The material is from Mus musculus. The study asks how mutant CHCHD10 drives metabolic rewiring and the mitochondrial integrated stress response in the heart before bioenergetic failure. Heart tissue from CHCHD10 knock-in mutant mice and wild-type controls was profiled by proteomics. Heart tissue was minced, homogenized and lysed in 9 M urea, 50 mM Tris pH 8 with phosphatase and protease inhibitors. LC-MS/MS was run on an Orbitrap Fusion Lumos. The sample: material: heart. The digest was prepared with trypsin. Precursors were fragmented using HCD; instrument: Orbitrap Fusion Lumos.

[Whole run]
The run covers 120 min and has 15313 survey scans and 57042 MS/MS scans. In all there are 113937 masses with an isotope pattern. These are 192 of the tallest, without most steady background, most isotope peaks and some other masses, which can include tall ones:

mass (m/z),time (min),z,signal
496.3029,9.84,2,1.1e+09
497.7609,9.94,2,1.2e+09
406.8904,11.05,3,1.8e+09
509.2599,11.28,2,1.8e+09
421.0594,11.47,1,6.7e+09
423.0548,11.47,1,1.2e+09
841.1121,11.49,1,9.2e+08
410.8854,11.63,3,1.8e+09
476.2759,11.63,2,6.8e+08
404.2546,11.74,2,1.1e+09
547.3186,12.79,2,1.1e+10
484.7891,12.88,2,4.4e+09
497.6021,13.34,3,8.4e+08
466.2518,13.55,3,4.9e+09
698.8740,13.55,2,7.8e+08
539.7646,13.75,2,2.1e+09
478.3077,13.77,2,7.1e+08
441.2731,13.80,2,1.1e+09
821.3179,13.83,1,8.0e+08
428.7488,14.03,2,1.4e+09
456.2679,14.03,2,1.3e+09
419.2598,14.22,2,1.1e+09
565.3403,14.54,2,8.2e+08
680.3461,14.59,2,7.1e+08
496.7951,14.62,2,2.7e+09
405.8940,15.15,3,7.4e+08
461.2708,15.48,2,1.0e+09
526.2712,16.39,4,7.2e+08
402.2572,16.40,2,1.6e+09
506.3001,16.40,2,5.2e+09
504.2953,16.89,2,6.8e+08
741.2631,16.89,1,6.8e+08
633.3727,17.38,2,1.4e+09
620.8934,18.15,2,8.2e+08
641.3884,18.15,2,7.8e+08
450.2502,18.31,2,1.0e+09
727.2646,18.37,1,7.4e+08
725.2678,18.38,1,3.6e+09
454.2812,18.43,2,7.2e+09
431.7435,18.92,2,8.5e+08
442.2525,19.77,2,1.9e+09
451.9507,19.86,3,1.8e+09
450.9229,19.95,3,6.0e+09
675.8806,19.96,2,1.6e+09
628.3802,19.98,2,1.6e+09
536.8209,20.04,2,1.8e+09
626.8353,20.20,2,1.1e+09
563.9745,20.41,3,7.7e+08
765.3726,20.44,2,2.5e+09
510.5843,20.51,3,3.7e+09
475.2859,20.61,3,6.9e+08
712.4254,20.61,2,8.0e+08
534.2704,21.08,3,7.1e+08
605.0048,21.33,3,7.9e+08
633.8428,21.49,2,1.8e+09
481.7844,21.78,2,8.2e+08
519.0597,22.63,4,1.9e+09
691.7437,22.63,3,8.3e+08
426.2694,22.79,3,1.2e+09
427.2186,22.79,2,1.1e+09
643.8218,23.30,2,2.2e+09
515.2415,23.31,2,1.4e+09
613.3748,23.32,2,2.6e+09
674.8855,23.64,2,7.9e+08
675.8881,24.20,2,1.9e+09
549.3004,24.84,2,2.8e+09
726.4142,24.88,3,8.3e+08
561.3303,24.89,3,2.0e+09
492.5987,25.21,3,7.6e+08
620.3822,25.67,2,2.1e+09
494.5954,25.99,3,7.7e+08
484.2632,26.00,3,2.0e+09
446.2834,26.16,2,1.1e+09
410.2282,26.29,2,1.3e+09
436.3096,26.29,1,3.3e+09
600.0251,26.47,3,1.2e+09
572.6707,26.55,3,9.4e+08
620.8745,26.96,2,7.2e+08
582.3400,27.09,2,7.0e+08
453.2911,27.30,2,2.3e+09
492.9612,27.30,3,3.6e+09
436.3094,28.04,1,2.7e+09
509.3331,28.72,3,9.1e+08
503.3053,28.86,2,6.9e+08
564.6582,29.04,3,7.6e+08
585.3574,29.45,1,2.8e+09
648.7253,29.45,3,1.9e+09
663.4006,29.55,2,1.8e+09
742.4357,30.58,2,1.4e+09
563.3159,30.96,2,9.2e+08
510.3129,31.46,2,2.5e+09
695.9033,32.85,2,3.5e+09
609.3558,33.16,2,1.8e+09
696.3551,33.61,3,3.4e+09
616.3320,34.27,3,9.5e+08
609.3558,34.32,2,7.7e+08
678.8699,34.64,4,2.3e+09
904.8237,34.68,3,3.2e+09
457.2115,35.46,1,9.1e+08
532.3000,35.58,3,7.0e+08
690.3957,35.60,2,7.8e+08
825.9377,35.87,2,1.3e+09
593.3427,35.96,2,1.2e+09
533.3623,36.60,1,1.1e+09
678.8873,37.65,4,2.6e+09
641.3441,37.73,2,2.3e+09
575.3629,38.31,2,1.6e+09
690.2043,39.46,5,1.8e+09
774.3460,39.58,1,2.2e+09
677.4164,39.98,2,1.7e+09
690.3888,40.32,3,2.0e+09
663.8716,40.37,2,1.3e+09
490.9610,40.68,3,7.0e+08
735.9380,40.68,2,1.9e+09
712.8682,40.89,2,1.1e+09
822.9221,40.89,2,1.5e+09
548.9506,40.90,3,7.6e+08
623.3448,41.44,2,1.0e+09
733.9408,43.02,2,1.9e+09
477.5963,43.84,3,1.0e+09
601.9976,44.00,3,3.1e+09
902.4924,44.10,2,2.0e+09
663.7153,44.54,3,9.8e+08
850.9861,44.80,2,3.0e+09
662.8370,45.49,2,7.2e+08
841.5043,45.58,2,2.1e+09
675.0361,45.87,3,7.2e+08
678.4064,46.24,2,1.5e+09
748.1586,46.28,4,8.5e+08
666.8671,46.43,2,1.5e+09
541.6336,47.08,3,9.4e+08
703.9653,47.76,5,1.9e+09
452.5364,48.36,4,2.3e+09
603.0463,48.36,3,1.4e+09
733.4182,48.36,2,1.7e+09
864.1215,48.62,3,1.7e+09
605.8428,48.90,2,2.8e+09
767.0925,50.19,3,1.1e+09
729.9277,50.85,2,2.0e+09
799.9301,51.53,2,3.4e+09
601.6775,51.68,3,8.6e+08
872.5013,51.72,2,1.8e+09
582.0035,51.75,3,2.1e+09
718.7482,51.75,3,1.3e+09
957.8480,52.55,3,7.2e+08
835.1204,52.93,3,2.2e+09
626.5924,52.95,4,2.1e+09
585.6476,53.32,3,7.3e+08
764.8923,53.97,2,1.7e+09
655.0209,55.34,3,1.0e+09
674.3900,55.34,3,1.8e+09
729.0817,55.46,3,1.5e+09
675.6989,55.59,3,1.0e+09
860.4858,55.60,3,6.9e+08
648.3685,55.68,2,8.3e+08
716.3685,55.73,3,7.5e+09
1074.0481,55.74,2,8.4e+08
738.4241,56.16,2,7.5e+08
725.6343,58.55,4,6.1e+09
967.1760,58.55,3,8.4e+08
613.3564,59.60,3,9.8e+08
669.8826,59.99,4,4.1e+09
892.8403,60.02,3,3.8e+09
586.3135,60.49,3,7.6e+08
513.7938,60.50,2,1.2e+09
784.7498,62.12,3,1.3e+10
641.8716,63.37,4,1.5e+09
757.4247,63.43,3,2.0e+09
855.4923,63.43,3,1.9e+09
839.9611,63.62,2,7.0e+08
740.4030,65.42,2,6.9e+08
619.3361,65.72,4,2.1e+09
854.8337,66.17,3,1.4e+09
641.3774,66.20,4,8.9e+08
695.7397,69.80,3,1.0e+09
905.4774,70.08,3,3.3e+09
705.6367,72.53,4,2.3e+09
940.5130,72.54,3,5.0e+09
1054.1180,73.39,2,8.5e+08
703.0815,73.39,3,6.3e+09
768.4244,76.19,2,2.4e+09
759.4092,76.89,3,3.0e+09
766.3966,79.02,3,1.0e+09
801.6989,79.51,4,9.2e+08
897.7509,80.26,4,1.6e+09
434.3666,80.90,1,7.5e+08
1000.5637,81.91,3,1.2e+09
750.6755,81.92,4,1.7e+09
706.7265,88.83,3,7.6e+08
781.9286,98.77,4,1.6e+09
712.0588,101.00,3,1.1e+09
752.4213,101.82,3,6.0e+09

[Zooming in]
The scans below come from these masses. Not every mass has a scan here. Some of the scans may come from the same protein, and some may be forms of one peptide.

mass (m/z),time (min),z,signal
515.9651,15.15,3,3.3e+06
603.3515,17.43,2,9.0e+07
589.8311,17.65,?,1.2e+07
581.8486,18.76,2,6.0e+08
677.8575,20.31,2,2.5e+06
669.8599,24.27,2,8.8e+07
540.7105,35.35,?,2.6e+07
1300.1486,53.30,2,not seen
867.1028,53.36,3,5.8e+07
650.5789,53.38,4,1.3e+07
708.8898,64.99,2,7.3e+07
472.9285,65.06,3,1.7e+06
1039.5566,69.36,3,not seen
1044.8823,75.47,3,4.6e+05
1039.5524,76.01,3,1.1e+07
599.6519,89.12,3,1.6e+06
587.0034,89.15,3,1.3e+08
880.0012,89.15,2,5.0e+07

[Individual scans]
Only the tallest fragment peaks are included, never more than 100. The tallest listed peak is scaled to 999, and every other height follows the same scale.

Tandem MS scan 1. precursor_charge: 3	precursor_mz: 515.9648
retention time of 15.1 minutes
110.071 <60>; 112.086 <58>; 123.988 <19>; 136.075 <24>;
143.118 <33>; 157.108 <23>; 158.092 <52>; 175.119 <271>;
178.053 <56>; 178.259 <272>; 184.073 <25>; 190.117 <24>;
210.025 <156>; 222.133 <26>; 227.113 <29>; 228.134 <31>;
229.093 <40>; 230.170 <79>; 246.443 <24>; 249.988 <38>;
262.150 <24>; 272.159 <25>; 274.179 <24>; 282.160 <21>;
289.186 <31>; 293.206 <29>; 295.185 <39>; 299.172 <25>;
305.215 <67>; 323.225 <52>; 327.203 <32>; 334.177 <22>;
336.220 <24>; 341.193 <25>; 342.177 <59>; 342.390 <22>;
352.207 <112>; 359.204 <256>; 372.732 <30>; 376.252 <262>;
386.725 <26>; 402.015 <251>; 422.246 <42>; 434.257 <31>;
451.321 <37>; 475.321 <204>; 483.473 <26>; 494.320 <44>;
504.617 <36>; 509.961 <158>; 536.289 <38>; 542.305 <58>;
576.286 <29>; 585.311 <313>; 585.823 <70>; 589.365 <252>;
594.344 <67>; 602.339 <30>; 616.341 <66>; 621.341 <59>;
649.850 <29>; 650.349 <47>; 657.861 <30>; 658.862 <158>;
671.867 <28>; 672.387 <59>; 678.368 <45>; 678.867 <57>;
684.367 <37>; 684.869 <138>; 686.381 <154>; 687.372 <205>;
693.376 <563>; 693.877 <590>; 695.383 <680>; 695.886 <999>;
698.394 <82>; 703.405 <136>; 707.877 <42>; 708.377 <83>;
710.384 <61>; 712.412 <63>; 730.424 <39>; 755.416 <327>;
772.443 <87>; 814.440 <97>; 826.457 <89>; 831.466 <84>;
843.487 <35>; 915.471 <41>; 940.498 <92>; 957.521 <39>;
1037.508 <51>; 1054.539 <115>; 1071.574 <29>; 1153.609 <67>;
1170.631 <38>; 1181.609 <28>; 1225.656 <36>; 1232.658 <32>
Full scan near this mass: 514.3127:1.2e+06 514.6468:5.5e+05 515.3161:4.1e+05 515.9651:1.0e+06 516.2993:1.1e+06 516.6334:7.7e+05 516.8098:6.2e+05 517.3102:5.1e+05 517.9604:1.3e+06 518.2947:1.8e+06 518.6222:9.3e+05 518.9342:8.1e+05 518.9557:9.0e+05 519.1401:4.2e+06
Proposed peptide: [TMTpro]-AVNNAGISRPSR
Conf.: high
Not ruled out: n/a
Protein: Myomesin 2 (Myom2, Q14BI5)
Matched peaks: {"R-NH3 immonium": 112.086, "y(1)-H2O": 157.108, "y(1)-NH3": 158.092, "y(1)": 175.119, "y(2)": 262.150, "intact tag": 305.215, "y(3)-H2O": 341.193, "y(3)-NH3": 342.177, "y(3)": 359.204, "b(1)": 376.252, "y(7)^2+": 386.725, "y(8)^2+": 422.246, "b(2)": 475.321, "prec-H2O^3+": 509.961, "y(10)^2+": 536.289, "y(5)-NH3": 585.311, "y(11)^2+": 585.823, "b(3)": 589.365, "b(9)^2+": 594.344, "y(5)": 602.339, "b(11)^2+": 686.381, "y(6)-NH3": 698.394, "b(4)": 703.405, "y(7)-NH3": 755.416, "y(7)": 772.443, "b(6)-NH3": 814.440, "y(8)-NH3": 826.457, "b(6)": 831.466, "y(8)": 843.487, "y(9)-NH3": 940.498, "y(9)": 957.521, "y(10)-NH3": 1054.539, "y(10)": 1071.574, "y(11)-NH3": 1153.609, "y(11)": 1170.631}

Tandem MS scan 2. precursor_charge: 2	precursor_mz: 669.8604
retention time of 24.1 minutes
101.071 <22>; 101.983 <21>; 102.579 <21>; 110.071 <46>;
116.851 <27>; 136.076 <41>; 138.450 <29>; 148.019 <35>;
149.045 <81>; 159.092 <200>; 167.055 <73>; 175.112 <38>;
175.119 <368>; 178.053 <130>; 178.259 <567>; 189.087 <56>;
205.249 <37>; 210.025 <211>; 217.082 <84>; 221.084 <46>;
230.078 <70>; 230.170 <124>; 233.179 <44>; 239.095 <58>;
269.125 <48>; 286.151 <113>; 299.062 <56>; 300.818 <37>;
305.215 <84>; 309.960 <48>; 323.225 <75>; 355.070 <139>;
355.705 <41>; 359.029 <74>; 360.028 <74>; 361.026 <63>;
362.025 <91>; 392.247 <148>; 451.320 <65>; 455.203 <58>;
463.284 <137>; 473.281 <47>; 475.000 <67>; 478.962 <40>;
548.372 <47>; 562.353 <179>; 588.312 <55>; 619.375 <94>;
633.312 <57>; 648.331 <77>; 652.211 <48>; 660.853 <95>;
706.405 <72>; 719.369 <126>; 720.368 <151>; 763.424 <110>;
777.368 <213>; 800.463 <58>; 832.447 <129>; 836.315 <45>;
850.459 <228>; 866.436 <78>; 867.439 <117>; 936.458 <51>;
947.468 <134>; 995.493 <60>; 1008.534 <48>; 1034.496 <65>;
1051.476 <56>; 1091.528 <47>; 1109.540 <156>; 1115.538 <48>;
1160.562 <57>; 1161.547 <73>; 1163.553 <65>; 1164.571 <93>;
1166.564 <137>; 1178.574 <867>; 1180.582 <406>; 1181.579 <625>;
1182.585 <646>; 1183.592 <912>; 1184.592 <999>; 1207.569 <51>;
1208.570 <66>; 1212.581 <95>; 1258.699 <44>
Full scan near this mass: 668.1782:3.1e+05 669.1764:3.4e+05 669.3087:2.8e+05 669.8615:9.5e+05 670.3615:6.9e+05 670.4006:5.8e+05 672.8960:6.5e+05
Proposed peptide: [TMTpro]-SAVGSGSWQR
Conf.: high
Not ruled out: n/a
Protein: Myomesin 2 (Myom2, Q14BI5)
Matched peaks: {"Q immonium": 101.071, "W immonium": 159.092, "y(1)": 175.119, "y(2)-NH3": 286.151, "intact tag": 305.215, "b(1)": 392.247, "b(2)": 463.284, "b(3)": 562.353, "b(4)": 619.375, "y(5)": 633.312, "prec-H2O^2+": 660.853, "b(5)": 706.405, "b(6)": 763.424, "y(7)": 777.368, "b(7)-H2O": 832.447, "b(7)": 850.459, "y(9)": 947.468}

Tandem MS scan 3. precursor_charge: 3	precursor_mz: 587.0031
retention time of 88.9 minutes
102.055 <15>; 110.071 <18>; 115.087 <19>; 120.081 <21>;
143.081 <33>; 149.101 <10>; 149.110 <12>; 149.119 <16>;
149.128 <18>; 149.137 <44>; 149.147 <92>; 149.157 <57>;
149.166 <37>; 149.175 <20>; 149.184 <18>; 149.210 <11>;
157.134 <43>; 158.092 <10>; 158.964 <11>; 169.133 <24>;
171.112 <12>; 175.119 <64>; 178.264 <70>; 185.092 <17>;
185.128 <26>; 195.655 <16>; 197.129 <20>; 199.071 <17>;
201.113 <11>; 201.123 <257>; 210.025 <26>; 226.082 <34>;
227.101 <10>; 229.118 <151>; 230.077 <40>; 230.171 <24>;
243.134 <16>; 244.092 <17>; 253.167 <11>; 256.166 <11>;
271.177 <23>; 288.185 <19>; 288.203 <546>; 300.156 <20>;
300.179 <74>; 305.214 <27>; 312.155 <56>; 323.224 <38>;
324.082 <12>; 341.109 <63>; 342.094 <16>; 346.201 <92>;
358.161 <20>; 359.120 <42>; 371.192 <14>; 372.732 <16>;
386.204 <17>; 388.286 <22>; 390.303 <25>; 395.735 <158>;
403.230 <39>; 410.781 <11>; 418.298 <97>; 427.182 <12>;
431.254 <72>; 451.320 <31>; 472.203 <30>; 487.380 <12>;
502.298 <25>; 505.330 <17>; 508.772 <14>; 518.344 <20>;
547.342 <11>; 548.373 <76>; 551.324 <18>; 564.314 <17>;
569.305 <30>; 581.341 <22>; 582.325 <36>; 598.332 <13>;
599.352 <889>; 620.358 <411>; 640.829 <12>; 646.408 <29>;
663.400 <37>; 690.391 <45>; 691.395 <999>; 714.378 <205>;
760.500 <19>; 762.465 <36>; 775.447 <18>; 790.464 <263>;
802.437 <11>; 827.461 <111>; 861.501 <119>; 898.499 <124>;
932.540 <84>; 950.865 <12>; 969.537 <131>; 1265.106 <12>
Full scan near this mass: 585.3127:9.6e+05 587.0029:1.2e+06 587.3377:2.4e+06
Proposed peptide: [TMTpro]-ISDAVAALDPVDLR
Conf.: high
Not ruled out: n/a
Protein: Myomesin 2 (Myom2, Q14BI5)
Matched peaks: {"int. AA-CO": 115.087, "int. AA": 143.081, "int. AL-CO": 157.134, "y(1)-NH3": 158.092, "int. PV-CO": 169.133, "int. AV": 171.112, "y(1)": 175.119, "int. AL": 185.128, "int. PV": 197.129, "int. LD-CO": 201.123, "int. LD": 229.118, "int. AAL": 256.166, "y(2)-NH3": 271.177, "y(2)": 288.203, "int. ALD": 300.156, "y(5)^2+": 300.179, "intact tag": 305.214, "int. DPV": 312.155, "int. AALD": 371.192, "y(3)-NH3": 386.204, "a(1)": 390.303, "y(3)": 403.230, "b(1)": 418.298, "int. DPVD": 427.182, "y(4)": 502.298, "b(2)": 505.330, "y(5)-H2O": 581.341, "y(5)-NH3": 582.325, "y(5)": 599.352, "b(3)": 620.358, "a(4)": 663.400, "b(4)": 691.395, "y(6)": 714.378, "a(5)": 762.465, "b(5)": 790.464, "y(7)": 827.461, "b(6)": 861.501, "y(8)": 898.499, "b(7)": 932.540, "y(9)": 969.537}

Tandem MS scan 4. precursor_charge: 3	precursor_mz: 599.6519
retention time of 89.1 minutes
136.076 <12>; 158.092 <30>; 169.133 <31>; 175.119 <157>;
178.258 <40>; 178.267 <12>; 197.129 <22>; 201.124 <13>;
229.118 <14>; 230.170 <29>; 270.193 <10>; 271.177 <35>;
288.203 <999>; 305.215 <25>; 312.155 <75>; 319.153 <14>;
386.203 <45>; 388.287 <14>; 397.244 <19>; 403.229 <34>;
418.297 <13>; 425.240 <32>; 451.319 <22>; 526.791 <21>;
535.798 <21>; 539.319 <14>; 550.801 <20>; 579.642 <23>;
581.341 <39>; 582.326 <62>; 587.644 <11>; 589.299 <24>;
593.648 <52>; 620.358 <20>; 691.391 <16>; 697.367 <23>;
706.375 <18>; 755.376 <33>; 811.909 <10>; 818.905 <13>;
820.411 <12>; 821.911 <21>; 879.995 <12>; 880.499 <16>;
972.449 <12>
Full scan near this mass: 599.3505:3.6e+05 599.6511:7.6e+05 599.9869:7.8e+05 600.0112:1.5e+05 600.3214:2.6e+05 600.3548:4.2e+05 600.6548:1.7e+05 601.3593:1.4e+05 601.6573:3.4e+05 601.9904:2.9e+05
Proposed peptide: [TMTpro]-ISDAVAALDPVDLR, carrying a calcium ion in place of two protons (+37.947 Da) at an undetermined site
Conf.: low
Not ruled out: n/a
Protein: Myomesin 2 (Myom2, Q14BI5), if the peptide is right
Matched peaks: {"y(1)-NH3": 158.092, "int. PV-CO": 169.133, "y(1)": 175.119, "int. PV": 197.129, "int. LD-CO": 201.124, "int. LD": 229.118, "y(2)-H2O": 270.193, "y(2)-NH3": 271.177, "y(2)": 288.203, "intact tag": 305.215, "int. DPV": 312.155, "y(5)^2+": 319.153, "b(1)": 418.297, "int. LDPV": 425.240, "y(11)^2+": 589.299, "prec-H2O^3+": 593.648, "b(3)": 620.358, "b(4)": 691.391}

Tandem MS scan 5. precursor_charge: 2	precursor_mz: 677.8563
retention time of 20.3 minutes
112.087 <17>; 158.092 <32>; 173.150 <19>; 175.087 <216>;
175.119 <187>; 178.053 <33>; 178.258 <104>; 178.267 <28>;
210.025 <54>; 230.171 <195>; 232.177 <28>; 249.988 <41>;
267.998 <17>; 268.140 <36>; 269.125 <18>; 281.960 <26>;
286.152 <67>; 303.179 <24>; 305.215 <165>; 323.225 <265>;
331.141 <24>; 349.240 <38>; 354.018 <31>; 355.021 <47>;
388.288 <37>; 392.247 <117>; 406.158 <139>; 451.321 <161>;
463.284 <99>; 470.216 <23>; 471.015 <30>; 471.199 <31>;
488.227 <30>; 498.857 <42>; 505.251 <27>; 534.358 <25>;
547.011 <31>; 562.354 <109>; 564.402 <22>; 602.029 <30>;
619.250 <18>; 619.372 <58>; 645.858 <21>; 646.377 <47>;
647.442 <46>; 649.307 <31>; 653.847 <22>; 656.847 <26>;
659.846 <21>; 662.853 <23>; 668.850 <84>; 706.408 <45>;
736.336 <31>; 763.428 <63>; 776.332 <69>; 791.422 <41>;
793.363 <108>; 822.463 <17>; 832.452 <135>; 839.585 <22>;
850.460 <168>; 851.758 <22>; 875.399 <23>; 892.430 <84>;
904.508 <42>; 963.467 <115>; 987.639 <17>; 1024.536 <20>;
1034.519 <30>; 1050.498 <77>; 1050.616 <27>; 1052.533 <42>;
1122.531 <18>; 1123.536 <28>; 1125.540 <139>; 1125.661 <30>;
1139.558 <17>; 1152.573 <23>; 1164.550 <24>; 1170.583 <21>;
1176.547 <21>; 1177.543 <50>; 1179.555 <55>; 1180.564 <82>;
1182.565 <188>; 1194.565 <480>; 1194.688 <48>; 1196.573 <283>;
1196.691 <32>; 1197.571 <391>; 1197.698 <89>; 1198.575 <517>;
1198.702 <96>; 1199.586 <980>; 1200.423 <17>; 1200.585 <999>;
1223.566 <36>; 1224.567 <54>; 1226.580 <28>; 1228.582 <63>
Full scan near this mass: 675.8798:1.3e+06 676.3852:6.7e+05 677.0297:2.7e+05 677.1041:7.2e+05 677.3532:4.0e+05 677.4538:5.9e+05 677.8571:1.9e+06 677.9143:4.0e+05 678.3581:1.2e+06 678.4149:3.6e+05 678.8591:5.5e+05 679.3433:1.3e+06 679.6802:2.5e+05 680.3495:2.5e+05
Compared with scan 2, the neutral mass is about 15.99 Da heavier. The peaks in common include that scan's b(1), b(2), b(3), b(4), b(5), b(6), b(7) and y(1). Moved by the same mass: scan 2's y(5) to 649.307, y(7) to 793.363, y(9) to 963.467.
Proposed peptide: [TMTpro]-SAVGSGSW[Oxidation]QR
Conf.: fairly high
Not ruled out: n/a
Protein: Myomesin 2 (Myom2, Q14BI5)
Matched peaks: {"R-NH3 immonium": 112.087, "y(1)-NH3": 158.092, "y(1)": 175.119, "y(2)-NH3": 286.152, "y(2)": 303.179, "intact tag": 305.215, "b(1)": 392.247, "b(2)": 463.284, "y(3)-NH3": 488.227, "y(3)": 505.251, "a(3)": 534.358, "b(3)": 562.354, "b(4)": 619.372, "y(5)": 649.307, "prec-H2O^2+": 668.850, "b(5)": 706.408, "y(6)": 736.336, "b(6)": 763.428, "y(7)-NH3": 776.332, "y(7)": 793.363, "a(7)": 822.463, "b(7)-H2O": 832.452, "b(7)": 850.460, "y(8)-NH3": 875.399, "y(8)": 892.430, "y(9)": 963.467, "a(8)": 1024.536, "b(8)-H2O": 1034.519, "b(8)": 1052.533}

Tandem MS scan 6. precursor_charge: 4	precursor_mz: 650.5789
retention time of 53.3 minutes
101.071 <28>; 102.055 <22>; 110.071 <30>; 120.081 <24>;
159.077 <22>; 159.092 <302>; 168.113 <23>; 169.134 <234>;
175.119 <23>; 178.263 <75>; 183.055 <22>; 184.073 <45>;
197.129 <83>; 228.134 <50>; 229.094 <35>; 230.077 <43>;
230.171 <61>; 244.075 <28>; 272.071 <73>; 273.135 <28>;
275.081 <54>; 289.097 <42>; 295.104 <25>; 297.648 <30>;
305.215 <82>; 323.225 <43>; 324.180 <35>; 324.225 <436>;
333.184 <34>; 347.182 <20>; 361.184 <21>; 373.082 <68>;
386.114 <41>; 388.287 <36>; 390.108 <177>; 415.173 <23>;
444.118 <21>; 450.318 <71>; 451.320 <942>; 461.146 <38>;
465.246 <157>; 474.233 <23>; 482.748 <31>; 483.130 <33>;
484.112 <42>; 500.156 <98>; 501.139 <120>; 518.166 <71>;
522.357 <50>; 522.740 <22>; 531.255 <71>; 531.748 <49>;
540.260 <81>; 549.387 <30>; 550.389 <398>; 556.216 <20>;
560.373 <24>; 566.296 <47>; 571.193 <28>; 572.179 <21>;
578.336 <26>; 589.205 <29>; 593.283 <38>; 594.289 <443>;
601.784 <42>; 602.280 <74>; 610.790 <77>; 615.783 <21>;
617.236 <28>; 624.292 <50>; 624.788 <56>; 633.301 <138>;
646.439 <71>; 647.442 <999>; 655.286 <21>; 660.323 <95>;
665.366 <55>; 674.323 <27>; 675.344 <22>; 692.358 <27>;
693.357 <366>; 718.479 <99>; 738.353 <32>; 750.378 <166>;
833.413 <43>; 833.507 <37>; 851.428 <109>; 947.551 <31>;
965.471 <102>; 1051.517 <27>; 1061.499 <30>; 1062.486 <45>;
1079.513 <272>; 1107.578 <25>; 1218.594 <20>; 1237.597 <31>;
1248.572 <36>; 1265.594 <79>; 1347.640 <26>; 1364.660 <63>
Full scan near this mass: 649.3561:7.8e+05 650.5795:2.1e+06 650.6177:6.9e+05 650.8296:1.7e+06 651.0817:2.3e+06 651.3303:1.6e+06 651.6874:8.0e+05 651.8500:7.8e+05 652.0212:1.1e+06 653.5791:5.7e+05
Proposed peptide: [TMTpro]-C[Carbamidomethyl]EVGTNNWVQC[Carbamidomethyl]NDAPVK[TMTpro]
Conf.: high
Not ruled out: n/a
Protein: Myomesin 2 (Myom2, Q14BI5)
Matched peaks: {"Q immonium": 101.071, "E immonium": 102.055, "int. GT": 159.077, "W immonium": 159.092, "int. PV-CO": 169.134, "int. PV": 197.129, "int. VQ": 228.134, "int. NN": 229.094, "int. ND": 230.077, "int. C[Carbamidomethyl]N": 275.081, "int. QC[Carbamidomethyl]": 289.097, "intact tag": 305.215, "y(3)^2+": 324.225, "int. C[Carbamidomethyl]ND": 390.108, "int. NNW": 415.173, "y(1)": 451.320, "int. C[Carbamidomethyl]NDA": 461.146, "b(1)": 465.246, "int. QC[Carbamidomethyl]ND": 518.166, "y(2)": 550.389, "a(2)": 566.296, "b(2)": 594.289, "y(3)": 647.442, "a(3)": 665.366, "b(3)-H2O": 675.344, "b(3)": 693.357, "y(4)": 718.479, "b(4)": 750.378, "b(5)-H2O": 833.413, "y(5)": 833.507, "b(5)": 851.428, "y(6)": 947.551, "b(6)": 965.471, "a(7)": 1051.517, "b(7)-H2O": 1061.499, "b(7)-NH3": 1062.486, "b(7)": 1079.513, "y(7)": 1107.578, "a(8)": 1237.597, "b(8)-NH3": 1248.572, "b(8)": 1265.594, "b(9)-NH3": 1347.640, "b(9)": 1364.660}

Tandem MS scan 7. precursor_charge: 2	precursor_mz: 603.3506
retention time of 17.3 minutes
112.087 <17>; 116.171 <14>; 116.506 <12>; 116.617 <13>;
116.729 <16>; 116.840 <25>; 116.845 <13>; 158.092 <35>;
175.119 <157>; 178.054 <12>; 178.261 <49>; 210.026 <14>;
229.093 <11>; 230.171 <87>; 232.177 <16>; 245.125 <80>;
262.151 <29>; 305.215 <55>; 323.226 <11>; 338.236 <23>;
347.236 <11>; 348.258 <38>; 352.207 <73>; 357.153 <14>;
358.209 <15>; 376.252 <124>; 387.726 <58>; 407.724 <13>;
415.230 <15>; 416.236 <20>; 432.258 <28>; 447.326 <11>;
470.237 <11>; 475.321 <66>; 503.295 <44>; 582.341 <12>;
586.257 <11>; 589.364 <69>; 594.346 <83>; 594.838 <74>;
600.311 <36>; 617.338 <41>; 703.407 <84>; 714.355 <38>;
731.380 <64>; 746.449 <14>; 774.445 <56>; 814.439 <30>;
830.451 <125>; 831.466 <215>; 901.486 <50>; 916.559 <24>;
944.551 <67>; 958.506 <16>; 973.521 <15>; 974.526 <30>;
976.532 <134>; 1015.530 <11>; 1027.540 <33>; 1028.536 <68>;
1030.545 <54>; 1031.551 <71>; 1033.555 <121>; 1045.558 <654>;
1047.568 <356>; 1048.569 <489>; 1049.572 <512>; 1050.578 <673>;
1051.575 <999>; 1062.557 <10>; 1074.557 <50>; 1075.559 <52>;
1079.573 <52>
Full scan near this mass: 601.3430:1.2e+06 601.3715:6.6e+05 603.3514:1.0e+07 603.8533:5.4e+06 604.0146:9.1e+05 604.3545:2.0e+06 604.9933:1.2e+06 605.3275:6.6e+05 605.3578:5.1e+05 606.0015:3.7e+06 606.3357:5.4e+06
Relative to scan 1, the neutral mass is about 340.19 Da lighter. Recurring here: scan 1's b(1), b(2), b(3), b(4), b(6), y(1) and y(2). Shifted by that mass: scan 1's y(7) to 432.258 (y(4) here), y(8) to 503.295 (y(5) here), y(9) to 617.338 (y(6) here), y(10) to 731.380 (y(7) here), y(11) to 830.451 (y(8) here).
Proposed peptide: [TMTpro]-AVNNAGISR
Conf.: high
Not ruled out: n/a
Protein: Myomesin 2 (Myom2, Q14BI5)
Matched peaks: {"R-NH3 immonium": 112.087, "y(1)-NH3": 158.092, "y(1)": 175.119, "y(2)-NH3": 245.125, "y(2)": 262.151, "intact tag": 305.215, "a(1)": 348.258, "int. NNAG": 357.153, "y(3)-NH3": 358.209, "b(1)": 376.252, "y(4)-NH3": 415.230, "y(4)": 432.258, "a(2)": 447.326, "b(2)": 475.321, "y(5)": 503.295, "b(3)": 589.364, "prec-H2O^2+": 594.346, "prec-NH3^2+": 594.838, "y(6)-NH3": 600.311, "y(6)": 617.338, "b(4)": 703.407, "y(7)-NH3": 714.355, "y(7)": 731.380, "a(5)": 746.449, "b(5)": 774.445, "b(6)-NH3": 814.439, "y(8)": 830.451, "b(6)": 831.466, "a(7)": 916.559, "b(7)": 944.551}

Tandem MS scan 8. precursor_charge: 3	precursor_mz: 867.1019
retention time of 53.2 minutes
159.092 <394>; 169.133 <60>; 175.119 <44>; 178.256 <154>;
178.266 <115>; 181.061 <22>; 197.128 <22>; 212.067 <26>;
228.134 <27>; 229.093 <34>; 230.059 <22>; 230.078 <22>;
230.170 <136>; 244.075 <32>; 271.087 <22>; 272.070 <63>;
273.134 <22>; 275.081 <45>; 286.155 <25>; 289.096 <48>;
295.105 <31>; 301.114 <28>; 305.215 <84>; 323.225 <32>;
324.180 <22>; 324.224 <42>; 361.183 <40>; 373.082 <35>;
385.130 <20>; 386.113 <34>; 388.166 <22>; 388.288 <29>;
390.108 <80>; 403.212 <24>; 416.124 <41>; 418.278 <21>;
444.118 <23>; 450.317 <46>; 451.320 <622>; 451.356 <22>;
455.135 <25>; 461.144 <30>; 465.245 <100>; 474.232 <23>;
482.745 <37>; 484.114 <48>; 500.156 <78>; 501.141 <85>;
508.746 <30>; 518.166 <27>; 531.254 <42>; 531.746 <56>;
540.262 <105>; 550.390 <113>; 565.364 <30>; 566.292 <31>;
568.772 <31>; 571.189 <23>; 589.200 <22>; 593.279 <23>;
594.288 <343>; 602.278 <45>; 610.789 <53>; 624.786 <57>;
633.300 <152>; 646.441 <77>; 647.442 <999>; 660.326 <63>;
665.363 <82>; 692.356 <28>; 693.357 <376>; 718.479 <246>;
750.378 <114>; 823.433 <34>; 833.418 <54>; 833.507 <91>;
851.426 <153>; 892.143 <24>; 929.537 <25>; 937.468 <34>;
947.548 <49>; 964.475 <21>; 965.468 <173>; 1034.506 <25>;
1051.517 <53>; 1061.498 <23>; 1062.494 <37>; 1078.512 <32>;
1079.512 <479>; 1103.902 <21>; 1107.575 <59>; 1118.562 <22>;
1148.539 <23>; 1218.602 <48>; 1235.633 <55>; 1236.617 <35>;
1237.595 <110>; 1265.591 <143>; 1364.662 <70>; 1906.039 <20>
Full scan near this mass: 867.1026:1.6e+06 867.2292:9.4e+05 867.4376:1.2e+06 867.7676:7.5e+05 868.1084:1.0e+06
Same neutral mass as scan 6, in a different charge state and at about the same time. Recurring here: scan 6's y(1), y(2), y(3), y(3)^2+, y(4), y(5), y(6) and y(7).
Proposed peptide: [TMTpro]-C[Carbamidomethyl]EVGTNNWVQC[Carbamidomethyl]NDAPVK[TMTpro]
Conf.: high
Not ruled out: n/a
Protein: Myomesin 2 (Myom2, Q14BI5)
Matched peaks: {"W immonium": 159.092, "int. PV-CO": 169.133, "int. PV": 197.128, "int. VQ": 228.134, "int. NN": 229.093, "int. ND": 230.078, "int. C[Carbamidomethyl]N": 275.081, "int. WV": 286.155, "int. QC[Carbamidomethyl]": 289.096, "int. NDA": 301.114, "intact tag": 305.215, "y(3)^2+": 324.224, "int. VQC[Carbamidomethyl]": 388.166, "int. C[Carbamidomethyl]ND": 390.108, "y(1)": 451.320, "int. C[Carbamidomethyl]NDA": 461.144, "b(1)": 465.245, "int. QC[Carbamidomethyl]ND": 518.166, "y(2)": 550.390, "a(2)": 566.292, "b(2)": 594.288, "y(3)": 647.442, "a(3)": 665.363, "b(3)": 693.357, "y(4)": 718.479, "b(4)": 750.378, "a(5)": 823.433, "b(5)-H2O": 833.418, "y(5)": 833.507, "b(5)": 851.426, "y(6)-H2O": 929.537, "a(6)": 937.468, "y(6)": 947.548, "b(6)": 965.468, "a(7)": 1051.517, "b(7)-H2O": 1061.498, "b(7)-NH3": 1062.494, "b(7)": 1079.512, "y(7)": 1107.575, "y(8)-NH3": 1218.602, "y(8)": 1235.633, "a(8)": 1237.595, "b(8)": 1265.591, "b(9)": 1364.662}

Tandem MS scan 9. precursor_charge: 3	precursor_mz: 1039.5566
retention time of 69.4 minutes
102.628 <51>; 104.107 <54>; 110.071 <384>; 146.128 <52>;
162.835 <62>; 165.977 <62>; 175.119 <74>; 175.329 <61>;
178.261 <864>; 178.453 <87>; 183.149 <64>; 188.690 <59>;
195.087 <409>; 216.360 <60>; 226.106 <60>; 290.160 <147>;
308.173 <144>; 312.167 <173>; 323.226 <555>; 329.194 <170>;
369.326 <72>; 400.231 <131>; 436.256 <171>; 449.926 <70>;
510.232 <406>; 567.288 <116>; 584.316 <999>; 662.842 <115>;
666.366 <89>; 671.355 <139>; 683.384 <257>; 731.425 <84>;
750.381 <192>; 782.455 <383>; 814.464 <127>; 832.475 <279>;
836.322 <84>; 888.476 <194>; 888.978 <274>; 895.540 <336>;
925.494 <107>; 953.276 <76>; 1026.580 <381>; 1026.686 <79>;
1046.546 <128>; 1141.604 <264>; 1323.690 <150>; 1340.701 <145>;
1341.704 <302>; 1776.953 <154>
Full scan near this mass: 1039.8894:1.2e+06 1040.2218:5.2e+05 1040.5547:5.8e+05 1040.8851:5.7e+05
Proposed peptide: [TMTpro]-HGLSDPSEITPPIQAQDMIVVPSAPGR
Conf.: fairly high
Not ruled out: n/a
Protein: Myomesin 2 (Myom2, Q14BI5)
Matched peaks: {"H immonium": 110.071, "y(1)": 175.119, "y(3)-NH3": 312.167, "y(3)": 329.194, "y(4)": 400.231, "int. PPIQ": 436.256, "y(6)-NH3": 567.288, "y(6)": 584.316, "y(7)-NH3": 666.366, "b(10)^2+": 671.355, "y(7)": 683.384, "y(8)": 782.455, "y(17)^2+": 888.476, "b(14)^2+": 888.978, "y(9)": 895.540, "y(10)": 1026.580, "y(11)": 1141.604, "b(10)-H2O": 1323.690, "y(13)": 1340.701, "b(10)": 1341.704, "b(14)": 1776.953}

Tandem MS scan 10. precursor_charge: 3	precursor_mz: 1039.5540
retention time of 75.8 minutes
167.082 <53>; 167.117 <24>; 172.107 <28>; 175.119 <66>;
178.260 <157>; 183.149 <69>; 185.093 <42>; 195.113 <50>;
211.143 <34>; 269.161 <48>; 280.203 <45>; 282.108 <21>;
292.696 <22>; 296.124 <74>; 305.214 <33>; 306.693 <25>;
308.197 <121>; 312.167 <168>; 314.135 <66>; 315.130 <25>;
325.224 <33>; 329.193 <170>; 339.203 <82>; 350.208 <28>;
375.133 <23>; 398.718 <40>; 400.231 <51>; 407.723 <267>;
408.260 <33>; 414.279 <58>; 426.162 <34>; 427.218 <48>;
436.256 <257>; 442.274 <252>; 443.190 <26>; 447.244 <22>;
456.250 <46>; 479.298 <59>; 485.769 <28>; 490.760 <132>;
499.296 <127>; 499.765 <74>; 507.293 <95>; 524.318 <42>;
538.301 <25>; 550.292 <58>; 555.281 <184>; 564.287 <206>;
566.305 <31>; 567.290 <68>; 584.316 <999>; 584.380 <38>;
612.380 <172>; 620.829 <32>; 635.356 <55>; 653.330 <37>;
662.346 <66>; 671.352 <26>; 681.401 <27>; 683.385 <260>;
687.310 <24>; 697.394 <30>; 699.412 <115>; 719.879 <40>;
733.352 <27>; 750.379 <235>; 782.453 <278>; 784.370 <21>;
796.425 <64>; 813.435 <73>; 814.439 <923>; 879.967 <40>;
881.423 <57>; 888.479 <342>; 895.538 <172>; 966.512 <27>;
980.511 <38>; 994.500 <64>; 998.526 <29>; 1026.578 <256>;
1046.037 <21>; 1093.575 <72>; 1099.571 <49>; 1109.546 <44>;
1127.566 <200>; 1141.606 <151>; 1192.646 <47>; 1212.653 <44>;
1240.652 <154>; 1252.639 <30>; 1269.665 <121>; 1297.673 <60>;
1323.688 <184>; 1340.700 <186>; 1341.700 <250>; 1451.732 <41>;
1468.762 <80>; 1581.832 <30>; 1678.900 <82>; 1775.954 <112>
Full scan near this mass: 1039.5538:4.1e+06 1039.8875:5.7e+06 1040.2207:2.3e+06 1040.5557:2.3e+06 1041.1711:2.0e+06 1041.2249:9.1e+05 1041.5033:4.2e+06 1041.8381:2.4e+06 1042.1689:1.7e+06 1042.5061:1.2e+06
The same precursor as scan 9, but 6 min later. Recurring here: that scan's y(6), y(7), y(8), y(9), y(10), y(11), y(13) and y(17)^2+.
Proposed peptide: [TMTpro]-HGLSDPSEITPPIQAQDMIVVPSAPGR
Conf.: high
Not ruled out: n/a
Protein: Myomesin 2 (Myom2, Q14BI5)
Matched peaks: {"int. PS-H2O": 167.082, "int. PP-CO": 167.117, "y(1)": 175.119, "int. PI-CO": 183.149, "int. PS": 185.093, "int. PP": 195.113, "int. PI": 211.143, "int. PSE-H2O": 296.124, "intact tag": 305.214, "b(3)^2+": 306.693, "int. PPI": 308.197, "y(3)-NH3": 312.167, "int. PSE": 314.135, "int. AQD": 315.130, "y(3)": 329.193, "int. PIQ": 339.203, "b(4)^2+": 350.208, "int. QDM": 375.133, "b(5)-H2O^2+": 398.718, "y(4)": 400.231, "b(5)^2+": 407.723, "a(1)": 414.279, "int. PSEI": 427.218, "int. PPIQ": 436.256, "b(1)": 442.274, "int. QAQD": 443.190, "b(6)-H2O^2+": 447.244, "b(6)^2+": 456.250, "b(7)-H2O^2+": 490.760, "b(2)": 499.296, "b(7)^2+": 499.765, "int. PPIQA": 507.293, "int. PIQAQ": 538.301, "b(8)-H2O^2+": 555.281, "b(8)^2+": 564.287, "y(6)-H2O": 566.305, "y(6)-NH3": 567.290, "y(6)": 584.316, "a(3)": 584.380, "b(3)": 612.380, "b(9)^2+": 620.829, "int. PPIQAQ": 635.356, "int. PIQAQD": 653.330, "b(10)-H2O^2+": 662.346, "b(10)^2+": 671.352, "b(4)-H2O": 681.401, "y(7)": 683.385, "b(4)": 699.412, "b(11)^2+": 719.879, "y(8)": 782.453, "b(5)-H2O": 796.425, "b(5)": 814.439, "b(14)-H2O^2+": 879.967, "y(17)^2+": 888.479, "y(9)": 895.538, "b(7)-H2O": 980.511, "b(7)": 998.526, "y(10)": 1026.578, "b(17)^2+": 1046.037, "a(8)": 1099.571, "b(8)-H2O": 1109.546, "b(8)": 1127.566, "y(11)": 1141.606, "a(9)": 1212.653, "b(9)": 1240.652, "y(12)-NH3": 1252.639, "y(12)": 1269.665, "b(10)-H2O": 1323.688, "y(13)": 1340.700, "b(10)": 1341.700, "y(14)-NH3": 1451.732, "y(14)": 1468.762, "y(15)": 1581.832, "y(16)": 1678.900, "y(17)": 1775.954}

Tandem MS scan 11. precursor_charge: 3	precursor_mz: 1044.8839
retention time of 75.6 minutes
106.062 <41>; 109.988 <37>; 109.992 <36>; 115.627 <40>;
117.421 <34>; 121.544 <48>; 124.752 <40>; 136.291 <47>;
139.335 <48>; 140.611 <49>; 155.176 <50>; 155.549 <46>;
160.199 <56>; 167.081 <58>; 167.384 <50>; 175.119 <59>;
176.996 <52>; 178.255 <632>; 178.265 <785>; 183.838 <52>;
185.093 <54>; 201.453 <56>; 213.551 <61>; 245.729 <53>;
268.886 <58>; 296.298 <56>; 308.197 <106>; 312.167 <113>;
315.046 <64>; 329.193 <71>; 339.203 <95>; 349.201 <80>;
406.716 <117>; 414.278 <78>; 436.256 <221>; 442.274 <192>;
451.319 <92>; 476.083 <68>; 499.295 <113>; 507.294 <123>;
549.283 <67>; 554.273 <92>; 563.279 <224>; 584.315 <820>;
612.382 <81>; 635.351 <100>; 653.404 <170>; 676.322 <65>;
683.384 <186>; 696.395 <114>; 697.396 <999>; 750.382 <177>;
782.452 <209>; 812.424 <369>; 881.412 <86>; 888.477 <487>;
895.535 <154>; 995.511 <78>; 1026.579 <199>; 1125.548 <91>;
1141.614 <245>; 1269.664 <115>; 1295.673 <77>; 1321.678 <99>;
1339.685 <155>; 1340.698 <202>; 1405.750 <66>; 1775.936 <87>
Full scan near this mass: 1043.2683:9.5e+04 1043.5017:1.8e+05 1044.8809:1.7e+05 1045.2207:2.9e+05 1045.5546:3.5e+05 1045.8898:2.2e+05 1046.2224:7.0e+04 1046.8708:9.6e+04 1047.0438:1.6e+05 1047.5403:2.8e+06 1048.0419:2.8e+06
Compared with scan 9, the neutral mass is about 15.98 Da heavier. Shared peaks include that scan's y(6), y(7), y(8), y(9), y(10), y(11), y(13) and y(17)^2+.
Proposed peptide: [TMTpro]-HGLSDP[Oxidation]SEITPPIQAQDMIVVPSAPGR
Conf.: medium
Not ruled out: [TMTpro]-H[Oxidation]GLSDPSEITPPIQAQDMIVVPSAPGR - very low
Localization is not certain.
Protein: Myomesin 2 (Myom2, Q14BI5)
Matched peaks (top candidate): {"y(1)": 175.119, "int. PPI": 308.197, "y(3)-NH3": 312.167, "y(3)": 329.193, "int. PIQ": 339.203, "a(1)": 414.278, "int. PPIQ": 436.256, "b(1)": 442.274, "b(2)": 499.295, "int. PPIQA": 507.294, "b(8)-H2O^2+": 563.279, "y(6)": 584.315, "b(3)": 612.382, "int. PPIQAQ": 635.351, "y(7)": 683.384, "y(8)": 782.452, "y(17)^2+": 888.477, "y(9)": 895.535, "y(10)": 1026.579, "b(8)-H2O": 1125.548, "y(11)": 1141.614, "y(12)": 1269.664, "b(10)-H2O": 1339.685, "y(13)": 1340.698, "y(17)": 1775.936}

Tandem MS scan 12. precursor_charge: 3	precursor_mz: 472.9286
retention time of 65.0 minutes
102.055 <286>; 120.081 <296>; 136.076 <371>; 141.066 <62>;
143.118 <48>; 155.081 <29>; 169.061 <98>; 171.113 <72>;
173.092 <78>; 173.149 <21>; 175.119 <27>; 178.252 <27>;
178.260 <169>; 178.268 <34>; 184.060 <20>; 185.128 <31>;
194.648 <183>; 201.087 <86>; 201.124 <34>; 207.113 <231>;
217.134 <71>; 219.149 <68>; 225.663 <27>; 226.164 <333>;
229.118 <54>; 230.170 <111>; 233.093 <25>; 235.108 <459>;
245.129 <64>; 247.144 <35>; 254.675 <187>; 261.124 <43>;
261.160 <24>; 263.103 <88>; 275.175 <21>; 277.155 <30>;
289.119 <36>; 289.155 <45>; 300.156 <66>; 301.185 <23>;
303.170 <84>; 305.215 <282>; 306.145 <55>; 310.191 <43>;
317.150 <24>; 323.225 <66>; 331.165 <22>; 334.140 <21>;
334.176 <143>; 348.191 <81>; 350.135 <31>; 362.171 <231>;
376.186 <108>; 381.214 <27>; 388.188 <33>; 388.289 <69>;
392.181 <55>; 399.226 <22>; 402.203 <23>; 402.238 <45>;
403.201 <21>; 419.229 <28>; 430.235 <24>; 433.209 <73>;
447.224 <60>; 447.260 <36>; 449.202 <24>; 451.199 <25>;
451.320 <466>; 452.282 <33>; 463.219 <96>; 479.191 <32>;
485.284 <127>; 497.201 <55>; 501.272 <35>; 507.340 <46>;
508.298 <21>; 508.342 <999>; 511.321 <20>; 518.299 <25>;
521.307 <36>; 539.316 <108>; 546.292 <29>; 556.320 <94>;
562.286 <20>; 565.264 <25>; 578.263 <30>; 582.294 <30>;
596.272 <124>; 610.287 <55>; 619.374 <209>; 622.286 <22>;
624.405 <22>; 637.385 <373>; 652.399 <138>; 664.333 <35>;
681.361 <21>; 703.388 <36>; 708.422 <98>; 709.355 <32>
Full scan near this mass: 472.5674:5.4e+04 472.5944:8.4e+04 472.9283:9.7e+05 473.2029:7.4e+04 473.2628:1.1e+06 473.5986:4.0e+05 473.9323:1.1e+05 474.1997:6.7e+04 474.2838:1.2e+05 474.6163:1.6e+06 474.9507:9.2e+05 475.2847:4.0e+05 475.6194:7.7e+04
Proposed peptide: YAVFDLAEGK[TMTpro]
Conf.: high
Not ruled out: n/a
Protein: Myomesin 2 (Myom2, Q14BI5)
Matched peaks: {"E immonium": 102.055, "F immonium": 120.081, "Y immonium": 136.076, "int. AV-CO": 143.118, "int. AV": 171.113, "int. AE-CO": 173.092, "int. LA": 185.128, "int. AE": 201.087, "int. DL-CO": 201.124, "a(2)": 207.113, "int. VF-CO": 219.149, "y(1)^2+": 226.164, "int. DL": 229.118, "b(2)": 235.108, "int. VF": 247.144, "y(2)^2+": 254.675, "int. FD": 263.103, "int. DLA": 300.156, "intact tag": 305.215, "y(3)-H2O^2+": 310.191, "b(3)": 334.176, "int. VFD": 362.171, "int. FDL": 376.186, "int. AVFD": 433.209, "int. FDLA": 447.224, "y(1)": 451.320, "y(2)": 508.342, "b(5)-H2O": 578.263, "b(5)": 596.272, "y(3)-H2O": 619.374, "y(3)": 637.385, "a(6)": 681.361, "y(4)": 708.422, "b(6)": 709.355}

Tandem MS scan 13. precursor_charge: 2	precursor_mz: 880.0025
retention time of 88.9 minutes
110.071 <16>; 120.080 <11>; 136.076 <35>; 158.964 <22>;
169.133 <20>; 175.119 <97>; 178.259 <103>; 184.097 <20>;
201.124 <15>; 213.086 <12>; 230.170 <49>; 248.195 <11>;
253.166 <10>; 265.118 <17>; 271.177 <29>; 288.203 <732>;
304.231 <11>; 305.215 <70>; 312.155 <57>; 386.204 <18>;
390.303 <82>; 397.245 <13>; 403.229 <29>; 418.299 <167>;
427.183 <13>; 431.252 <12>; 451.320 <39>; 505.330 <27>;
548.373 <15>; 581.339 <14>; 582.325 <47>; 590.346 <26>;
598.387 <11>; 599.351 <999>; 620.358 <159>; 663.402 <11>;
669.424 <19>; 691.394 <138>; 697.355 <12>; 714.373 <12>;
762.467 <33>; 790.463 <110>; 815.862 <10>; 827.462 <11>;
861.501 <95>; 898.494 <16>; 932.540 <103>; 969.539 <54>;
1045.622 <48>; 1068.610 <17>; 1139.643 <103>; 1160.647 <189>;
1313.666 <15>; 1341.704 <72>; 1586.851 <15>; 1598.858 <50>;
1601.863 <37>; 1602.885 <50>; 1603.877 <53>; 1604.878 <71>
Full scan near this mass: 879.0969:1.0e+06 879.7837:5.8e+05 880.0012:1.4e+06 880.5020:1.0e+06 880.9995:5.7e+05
The same neutral mass as scan 3, at another charge and at about the same time. Shared peaks include scan 3's y(1), y(2), y(3), y(5), y(6), y(7), y(8) and y(9).
Proposed peptide: [TMTpro]-ISDAVAALDPVDLR
Conf.: high
Not ruled out: n/a
Protein: Myomesin 2 (Myom2, Q14BI5)
Matched peaks: {"y(1)": 175.119, "int. DP": 213.086, "y(2)-NH3": 271.177, "y(2)": 288.203, "intact tag": 305.215, "int. DPV": 312.155, "y(3)-NH3": 386.204, "a(1)": 390.303, "y(3)": 403.229, "b(1)": 418.299, "int. DPVD": 427.183, "b(2)": 505.330, "y(5)-H2O": 581.339, "y(5)-NH3": 582.325, "y(5)": 599.351, "b(3)": 620.358, "a(4)": 663.402, "b(4)": 691.394, "y(6)-NH3": 697.355, "y(6)": 714.373, "a(5)": 762.467, "b(5)": 790.463, "y(7)": 827.462, "b(6)": 861.501, "y(8)": 898.494, "b(7)": 932.540, "y(9)": 969.539, "b(8)": 1045.622, "y(10)": 1068.610, "y(11)": 1139.643, "b(9)": 1160.647, "y(13)": 1341.704}

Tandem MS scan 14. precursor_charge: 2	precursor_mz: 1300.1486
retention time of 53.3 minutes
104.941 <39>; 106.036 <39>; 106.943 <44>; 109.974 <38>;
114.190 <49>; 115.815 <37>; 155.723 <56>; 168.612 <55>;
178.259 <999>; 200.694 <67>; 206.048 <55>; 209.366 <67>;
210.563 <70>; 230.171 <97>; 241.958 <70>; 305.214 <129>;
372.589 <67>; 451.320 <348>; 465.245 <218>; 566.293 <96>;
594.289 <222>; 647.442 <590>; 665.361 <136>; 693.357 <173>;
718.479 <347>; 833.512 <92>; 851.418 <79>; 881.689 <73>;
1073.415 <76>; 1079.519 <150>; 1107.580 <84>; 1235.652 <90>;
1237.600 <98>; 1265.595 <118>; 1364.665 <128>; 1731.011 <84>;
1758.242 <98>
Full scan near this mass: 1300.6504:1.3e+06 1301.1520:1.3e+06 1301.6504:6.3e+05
Same neutral mass as scan 8, in a different charge state and at about the same time. Shared peaks include that scan's b(7), b(8), b(9), y(1), y(3), y(4), y(5) and y(7).
Proposed peptide: [TMTpro]-C[Carbamidomethyl]EVGTNNWVQC[Carbamidomethyl]NDAPVK[TMTpro]
Conf.: high
Not ruled out: n/a
Protein: Myomesin 2 (Myom2, Q14BI5)
Matched peaks: {"intact tag": 305.214, "y(1)": 451.320, "b(1)": 465.245, "a(2)": 566.293, "b(2)": 594.289, "y(3)": 647.442, "a(3)": 665.361, "b(3)": 693.357, "y(4)": 718.479, "y(5)": 833.512, "b(5)": 851.418, "b(7)": 1079.519, "y(7)": 1107.580, "a(8)": 1237.600, "b(8)": 1265.595, "b(9)": 1364.665}

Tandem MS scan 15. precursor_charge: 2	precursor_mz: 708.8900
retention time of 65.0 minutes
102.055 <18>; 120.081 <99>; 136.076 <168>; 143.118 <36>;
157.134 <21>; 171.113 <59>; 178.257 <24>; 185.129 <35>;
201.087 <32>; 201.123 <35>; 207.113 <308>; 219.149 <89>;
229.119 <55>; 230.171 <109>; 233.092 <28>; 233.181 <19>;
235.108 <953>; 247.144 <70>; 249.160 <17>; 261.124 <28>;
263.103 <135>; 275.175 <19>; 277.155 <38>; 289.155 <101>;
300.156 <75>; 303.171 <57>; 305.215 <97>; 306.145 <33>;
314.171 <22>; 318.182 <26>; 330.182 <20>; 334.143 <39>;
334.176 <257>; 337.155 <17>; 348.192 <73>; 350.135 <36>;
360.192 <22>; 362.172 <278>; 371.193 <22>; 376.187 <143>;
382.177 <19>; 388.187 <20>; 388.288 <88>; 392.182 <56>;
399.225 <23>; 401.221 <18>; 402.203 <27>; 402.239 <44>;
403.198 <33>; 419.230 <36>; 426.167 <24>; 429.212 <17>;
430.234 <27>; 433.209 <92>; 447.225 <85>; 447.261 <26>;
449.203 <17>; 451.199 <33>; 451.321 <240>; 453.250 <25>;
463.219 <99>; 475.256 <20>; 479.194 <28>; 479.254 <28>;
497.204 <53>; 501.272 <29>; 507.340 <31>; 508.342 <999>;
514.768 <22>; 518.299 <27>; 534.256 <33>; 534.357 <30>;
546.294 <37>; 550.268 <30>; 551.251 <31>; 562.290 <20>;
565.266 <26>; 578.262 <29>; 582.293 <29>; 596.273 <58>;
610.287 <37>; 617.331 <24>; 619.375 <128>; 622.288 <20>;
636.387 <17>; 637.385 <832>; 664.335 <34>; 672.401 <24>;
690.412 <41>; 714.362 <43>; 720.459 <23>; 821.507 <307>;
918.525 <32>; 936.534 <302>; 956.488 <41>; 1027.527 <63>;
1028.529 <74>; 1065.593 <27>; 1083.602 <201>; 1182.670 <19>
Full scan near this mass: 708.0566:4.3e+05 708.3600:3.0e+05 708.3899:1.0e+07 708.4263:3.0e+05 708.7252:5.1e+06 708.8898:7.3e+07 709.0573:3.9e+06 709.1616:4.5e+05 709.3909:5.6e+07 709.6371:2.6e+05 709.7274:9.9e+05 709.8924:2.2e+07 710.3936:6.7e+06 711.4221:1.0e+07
The same neutral mass as scan 12, in a different charge state and at about the same time. The peaks in common include scan 12's b(2), b(3), b(5), y(1), y(2) and y(3).
Proposed peptide: YAVFDLAEGK[TMTpro]
Conf.: high
Not ruled out: n/a
Protein: Myomesin 2 (Myom2, Q14BI5)
Matched peaks: {"E immonium": 102.055, "F immonium": 120.081, "Y immonium": 136.076, "int. AV-CO": 143.118, "int. LA-CO": 157.134, "int. AV": 171.113, "int. LA": 185.129, "int. AE": 201.087, "int. DL-CO": 201.123, "a(2)": 207.113, "int. VF-CO": 219.149, "int. DL": 229.119, "b(2)": 235.108, "int. VF": 247.144, "int. FD": 263.103, "int. DLA": 300.156, "intact tag": 305.215, "int. LAE": 314.171, "int. AVF": 318.182, "b(3)": 334.176, "int. VFD": 362.172, "int. LAEG": 371.193, "int. FDL": 376.187, "int. AVFD": 433.209, "int. FDLA": 447.225, "y(1)": 451.321, "int. VFDL": 475.256, "y(2)": 508.342, "b(5)-H2O": 578.262, "b(5)": 596.273, "y(3)-H2O": 619.375, "y(3)": 637.385, "y(4)-H2O": 690.412, "y(5)": 821.507, "y(6)-H2O": 918.525, "y(6)": 936.534, "y(7)-H2O": 1065.593, "y(7)": 1083.602, "y(8)": 1182.670}

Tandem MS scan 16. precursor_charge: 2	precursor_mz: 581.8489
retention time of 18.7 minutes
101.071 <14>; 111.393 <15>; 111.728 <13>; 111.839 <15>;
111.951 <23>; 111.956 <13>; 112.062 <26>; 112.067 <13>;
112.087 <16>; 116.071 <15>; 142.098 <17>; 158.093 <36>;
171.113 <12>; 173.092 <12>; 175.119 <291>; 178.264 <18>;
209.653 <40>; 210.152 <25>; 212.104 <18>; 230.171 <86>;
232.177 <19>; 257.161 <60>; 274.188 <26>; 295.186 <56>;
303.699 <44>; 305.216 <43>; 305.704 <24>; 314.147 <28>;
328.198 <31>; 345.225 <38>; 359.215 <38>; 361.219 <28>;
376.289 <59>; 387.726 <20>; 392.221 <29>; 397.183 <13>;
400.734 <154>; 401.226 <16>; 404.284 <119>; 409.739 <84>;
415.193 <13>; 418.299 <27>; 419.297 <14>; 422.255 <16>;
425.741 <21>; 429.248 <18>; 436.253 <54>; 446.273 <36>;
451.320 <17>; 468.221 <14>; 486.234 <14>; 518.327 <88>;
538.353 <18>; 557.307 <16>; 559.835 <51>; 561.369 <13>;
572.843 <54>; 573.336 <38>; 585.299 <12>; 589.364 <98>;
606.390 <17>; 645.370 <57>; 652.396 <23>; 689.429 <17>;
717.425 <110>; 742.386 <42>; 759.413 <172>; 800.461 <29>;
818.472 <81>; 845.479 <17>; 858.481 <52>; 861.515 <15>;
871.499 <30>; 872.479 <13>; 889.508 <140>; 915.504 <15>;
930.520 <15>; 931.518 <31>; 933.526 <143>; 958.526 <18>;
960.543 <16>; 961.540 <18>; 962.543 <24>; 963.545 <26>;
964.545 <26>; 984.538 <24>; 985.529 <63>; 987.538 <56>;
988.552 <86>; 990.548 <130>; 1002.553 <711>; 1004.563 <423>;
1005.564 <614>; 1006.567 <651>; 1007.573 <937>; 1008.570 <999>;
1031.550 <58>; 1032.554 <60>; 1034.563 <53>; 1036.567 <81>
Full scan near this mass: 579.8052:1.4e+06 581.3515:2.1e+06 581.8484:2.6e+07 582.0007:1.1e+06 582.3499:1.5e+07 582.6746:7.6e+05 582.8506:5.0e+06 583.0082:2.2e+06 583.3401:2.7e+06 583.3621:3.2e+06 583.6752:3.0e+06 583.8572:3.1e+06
Proposed peptide: [TMTpro]-VNAQTAVR
Conf.: high
Not ruled out: n/a
Protein: Myomesin 2 (Myom2, Q14BI5)
Matched peaks: {"Q immonium": 101.071, "R-NH3 immonium": 112.087, "y(1)-NH3": 158.093, "y(1)": 175.119, "y(2)-NH3": 257.161, "y(2)": 274.188, "intact tag": 305.216, "int. NAQ": 314.147, "y(3)-NH3": 328.198, "y(3)": 345.225, "a(1)": 376.289, "b(1)": 404.284, "int. NAQT": 415.193, "y(4)-NH3": 429.248, "y(4)": 446.273, "b(2)": 518.327, "y(5)-NH3": 557.307, "a(3)": 561.369, "prec-H2O^2+": 572.843, "prec-NH3^2+": 573.336, "b(3)": 589.364, "y(6)": 645.370, "a(4)": 689.429, "b(4)": 717.425, "y(7)-NH3": 742.386, "y(7)": 759.413, "b(5)-H2O": 800.461, "b(5)": 818.472, "a(6)": 861.515, "b(6)-H2O": 871.499, "b(6)-NH3": 872.479, "b(6)": 889.508}

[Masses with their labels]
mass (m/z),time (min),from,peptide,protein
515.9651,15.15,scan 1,[TMTpro]-AVNNAGISRPSR,Myom2
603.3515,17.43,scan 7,[TMTpro]-AVNNAGISR,Myom2
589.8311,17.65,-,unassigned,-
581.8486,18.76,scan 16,[TMTpro]-VNAQTAVR,Myom2
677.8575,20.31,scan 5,[TMTpro]-SAVGSGSW[Oxidation]QR,Myom2
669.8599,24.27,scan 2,[TMTpro]-SAVGSGSWQR,Myom2
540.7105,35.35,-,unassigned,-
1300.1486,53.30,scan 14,[TMTpro]-C[Carbamidomethyl]EVGTNNWVQC[Carbamidomethyl]NDAPVK[TMTpro],Myom2
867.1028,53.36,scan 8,[TMTpro]-C[Carbamidomethyl]EVGTNNWVQC[Carbamidomethyl]NDAPVK[TMTpro],Myom2
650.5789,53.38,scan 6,[TMTpro]-C[Carbamidomethyl]EVGTNNWVQC[Carbamidomethyl]NDAPVK[TMTpro],Myom2
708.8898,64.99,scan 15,YAVFDLAEGK[TMTpro],Myom2
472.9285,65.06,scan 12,YAVFDLAEGK[TMTpro],Myom2
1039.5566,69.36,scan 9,[TMTpro]-HGLSDPSEITPPIQAQDMIVVPSAPGR,Myom2
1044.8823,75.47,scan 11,[TMTpro]-HGLSDP[Oxidation]SEITPPIQAQDMIVVPSAPGR (site uncertain),Myom2
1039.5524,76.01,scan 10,[TMTpro]-HGLSDPSEITPPIQAQDMIVVPSAPGR,Myom2
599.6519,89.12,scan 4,"[TMTpro]-ISDAVAALDPVDLR, carrying a calcium ion in place of two protons (+37.947 Da) at an undetermined site (only a guess)","Myom2, if the peptide is right"
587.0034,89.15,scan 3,[TMTpro]-ISDAVAALDPVDLR,Myom2
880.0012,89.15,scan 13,[TMTpro]-ISDAVAALDPVDLR,Myom2

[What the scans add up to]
- Scans 1, 2, 3, 5, 6, 7, 8, 9, 10, 11, 12, 13, 14, 15 and 16: 8 peptides of Myomesin 2 (Myom2, Q14BI5). These scans cover residues 422-438, 459-484, 549-566, 570-579 and 591-617 of its 1463 residues. Scan 4 may belong here too.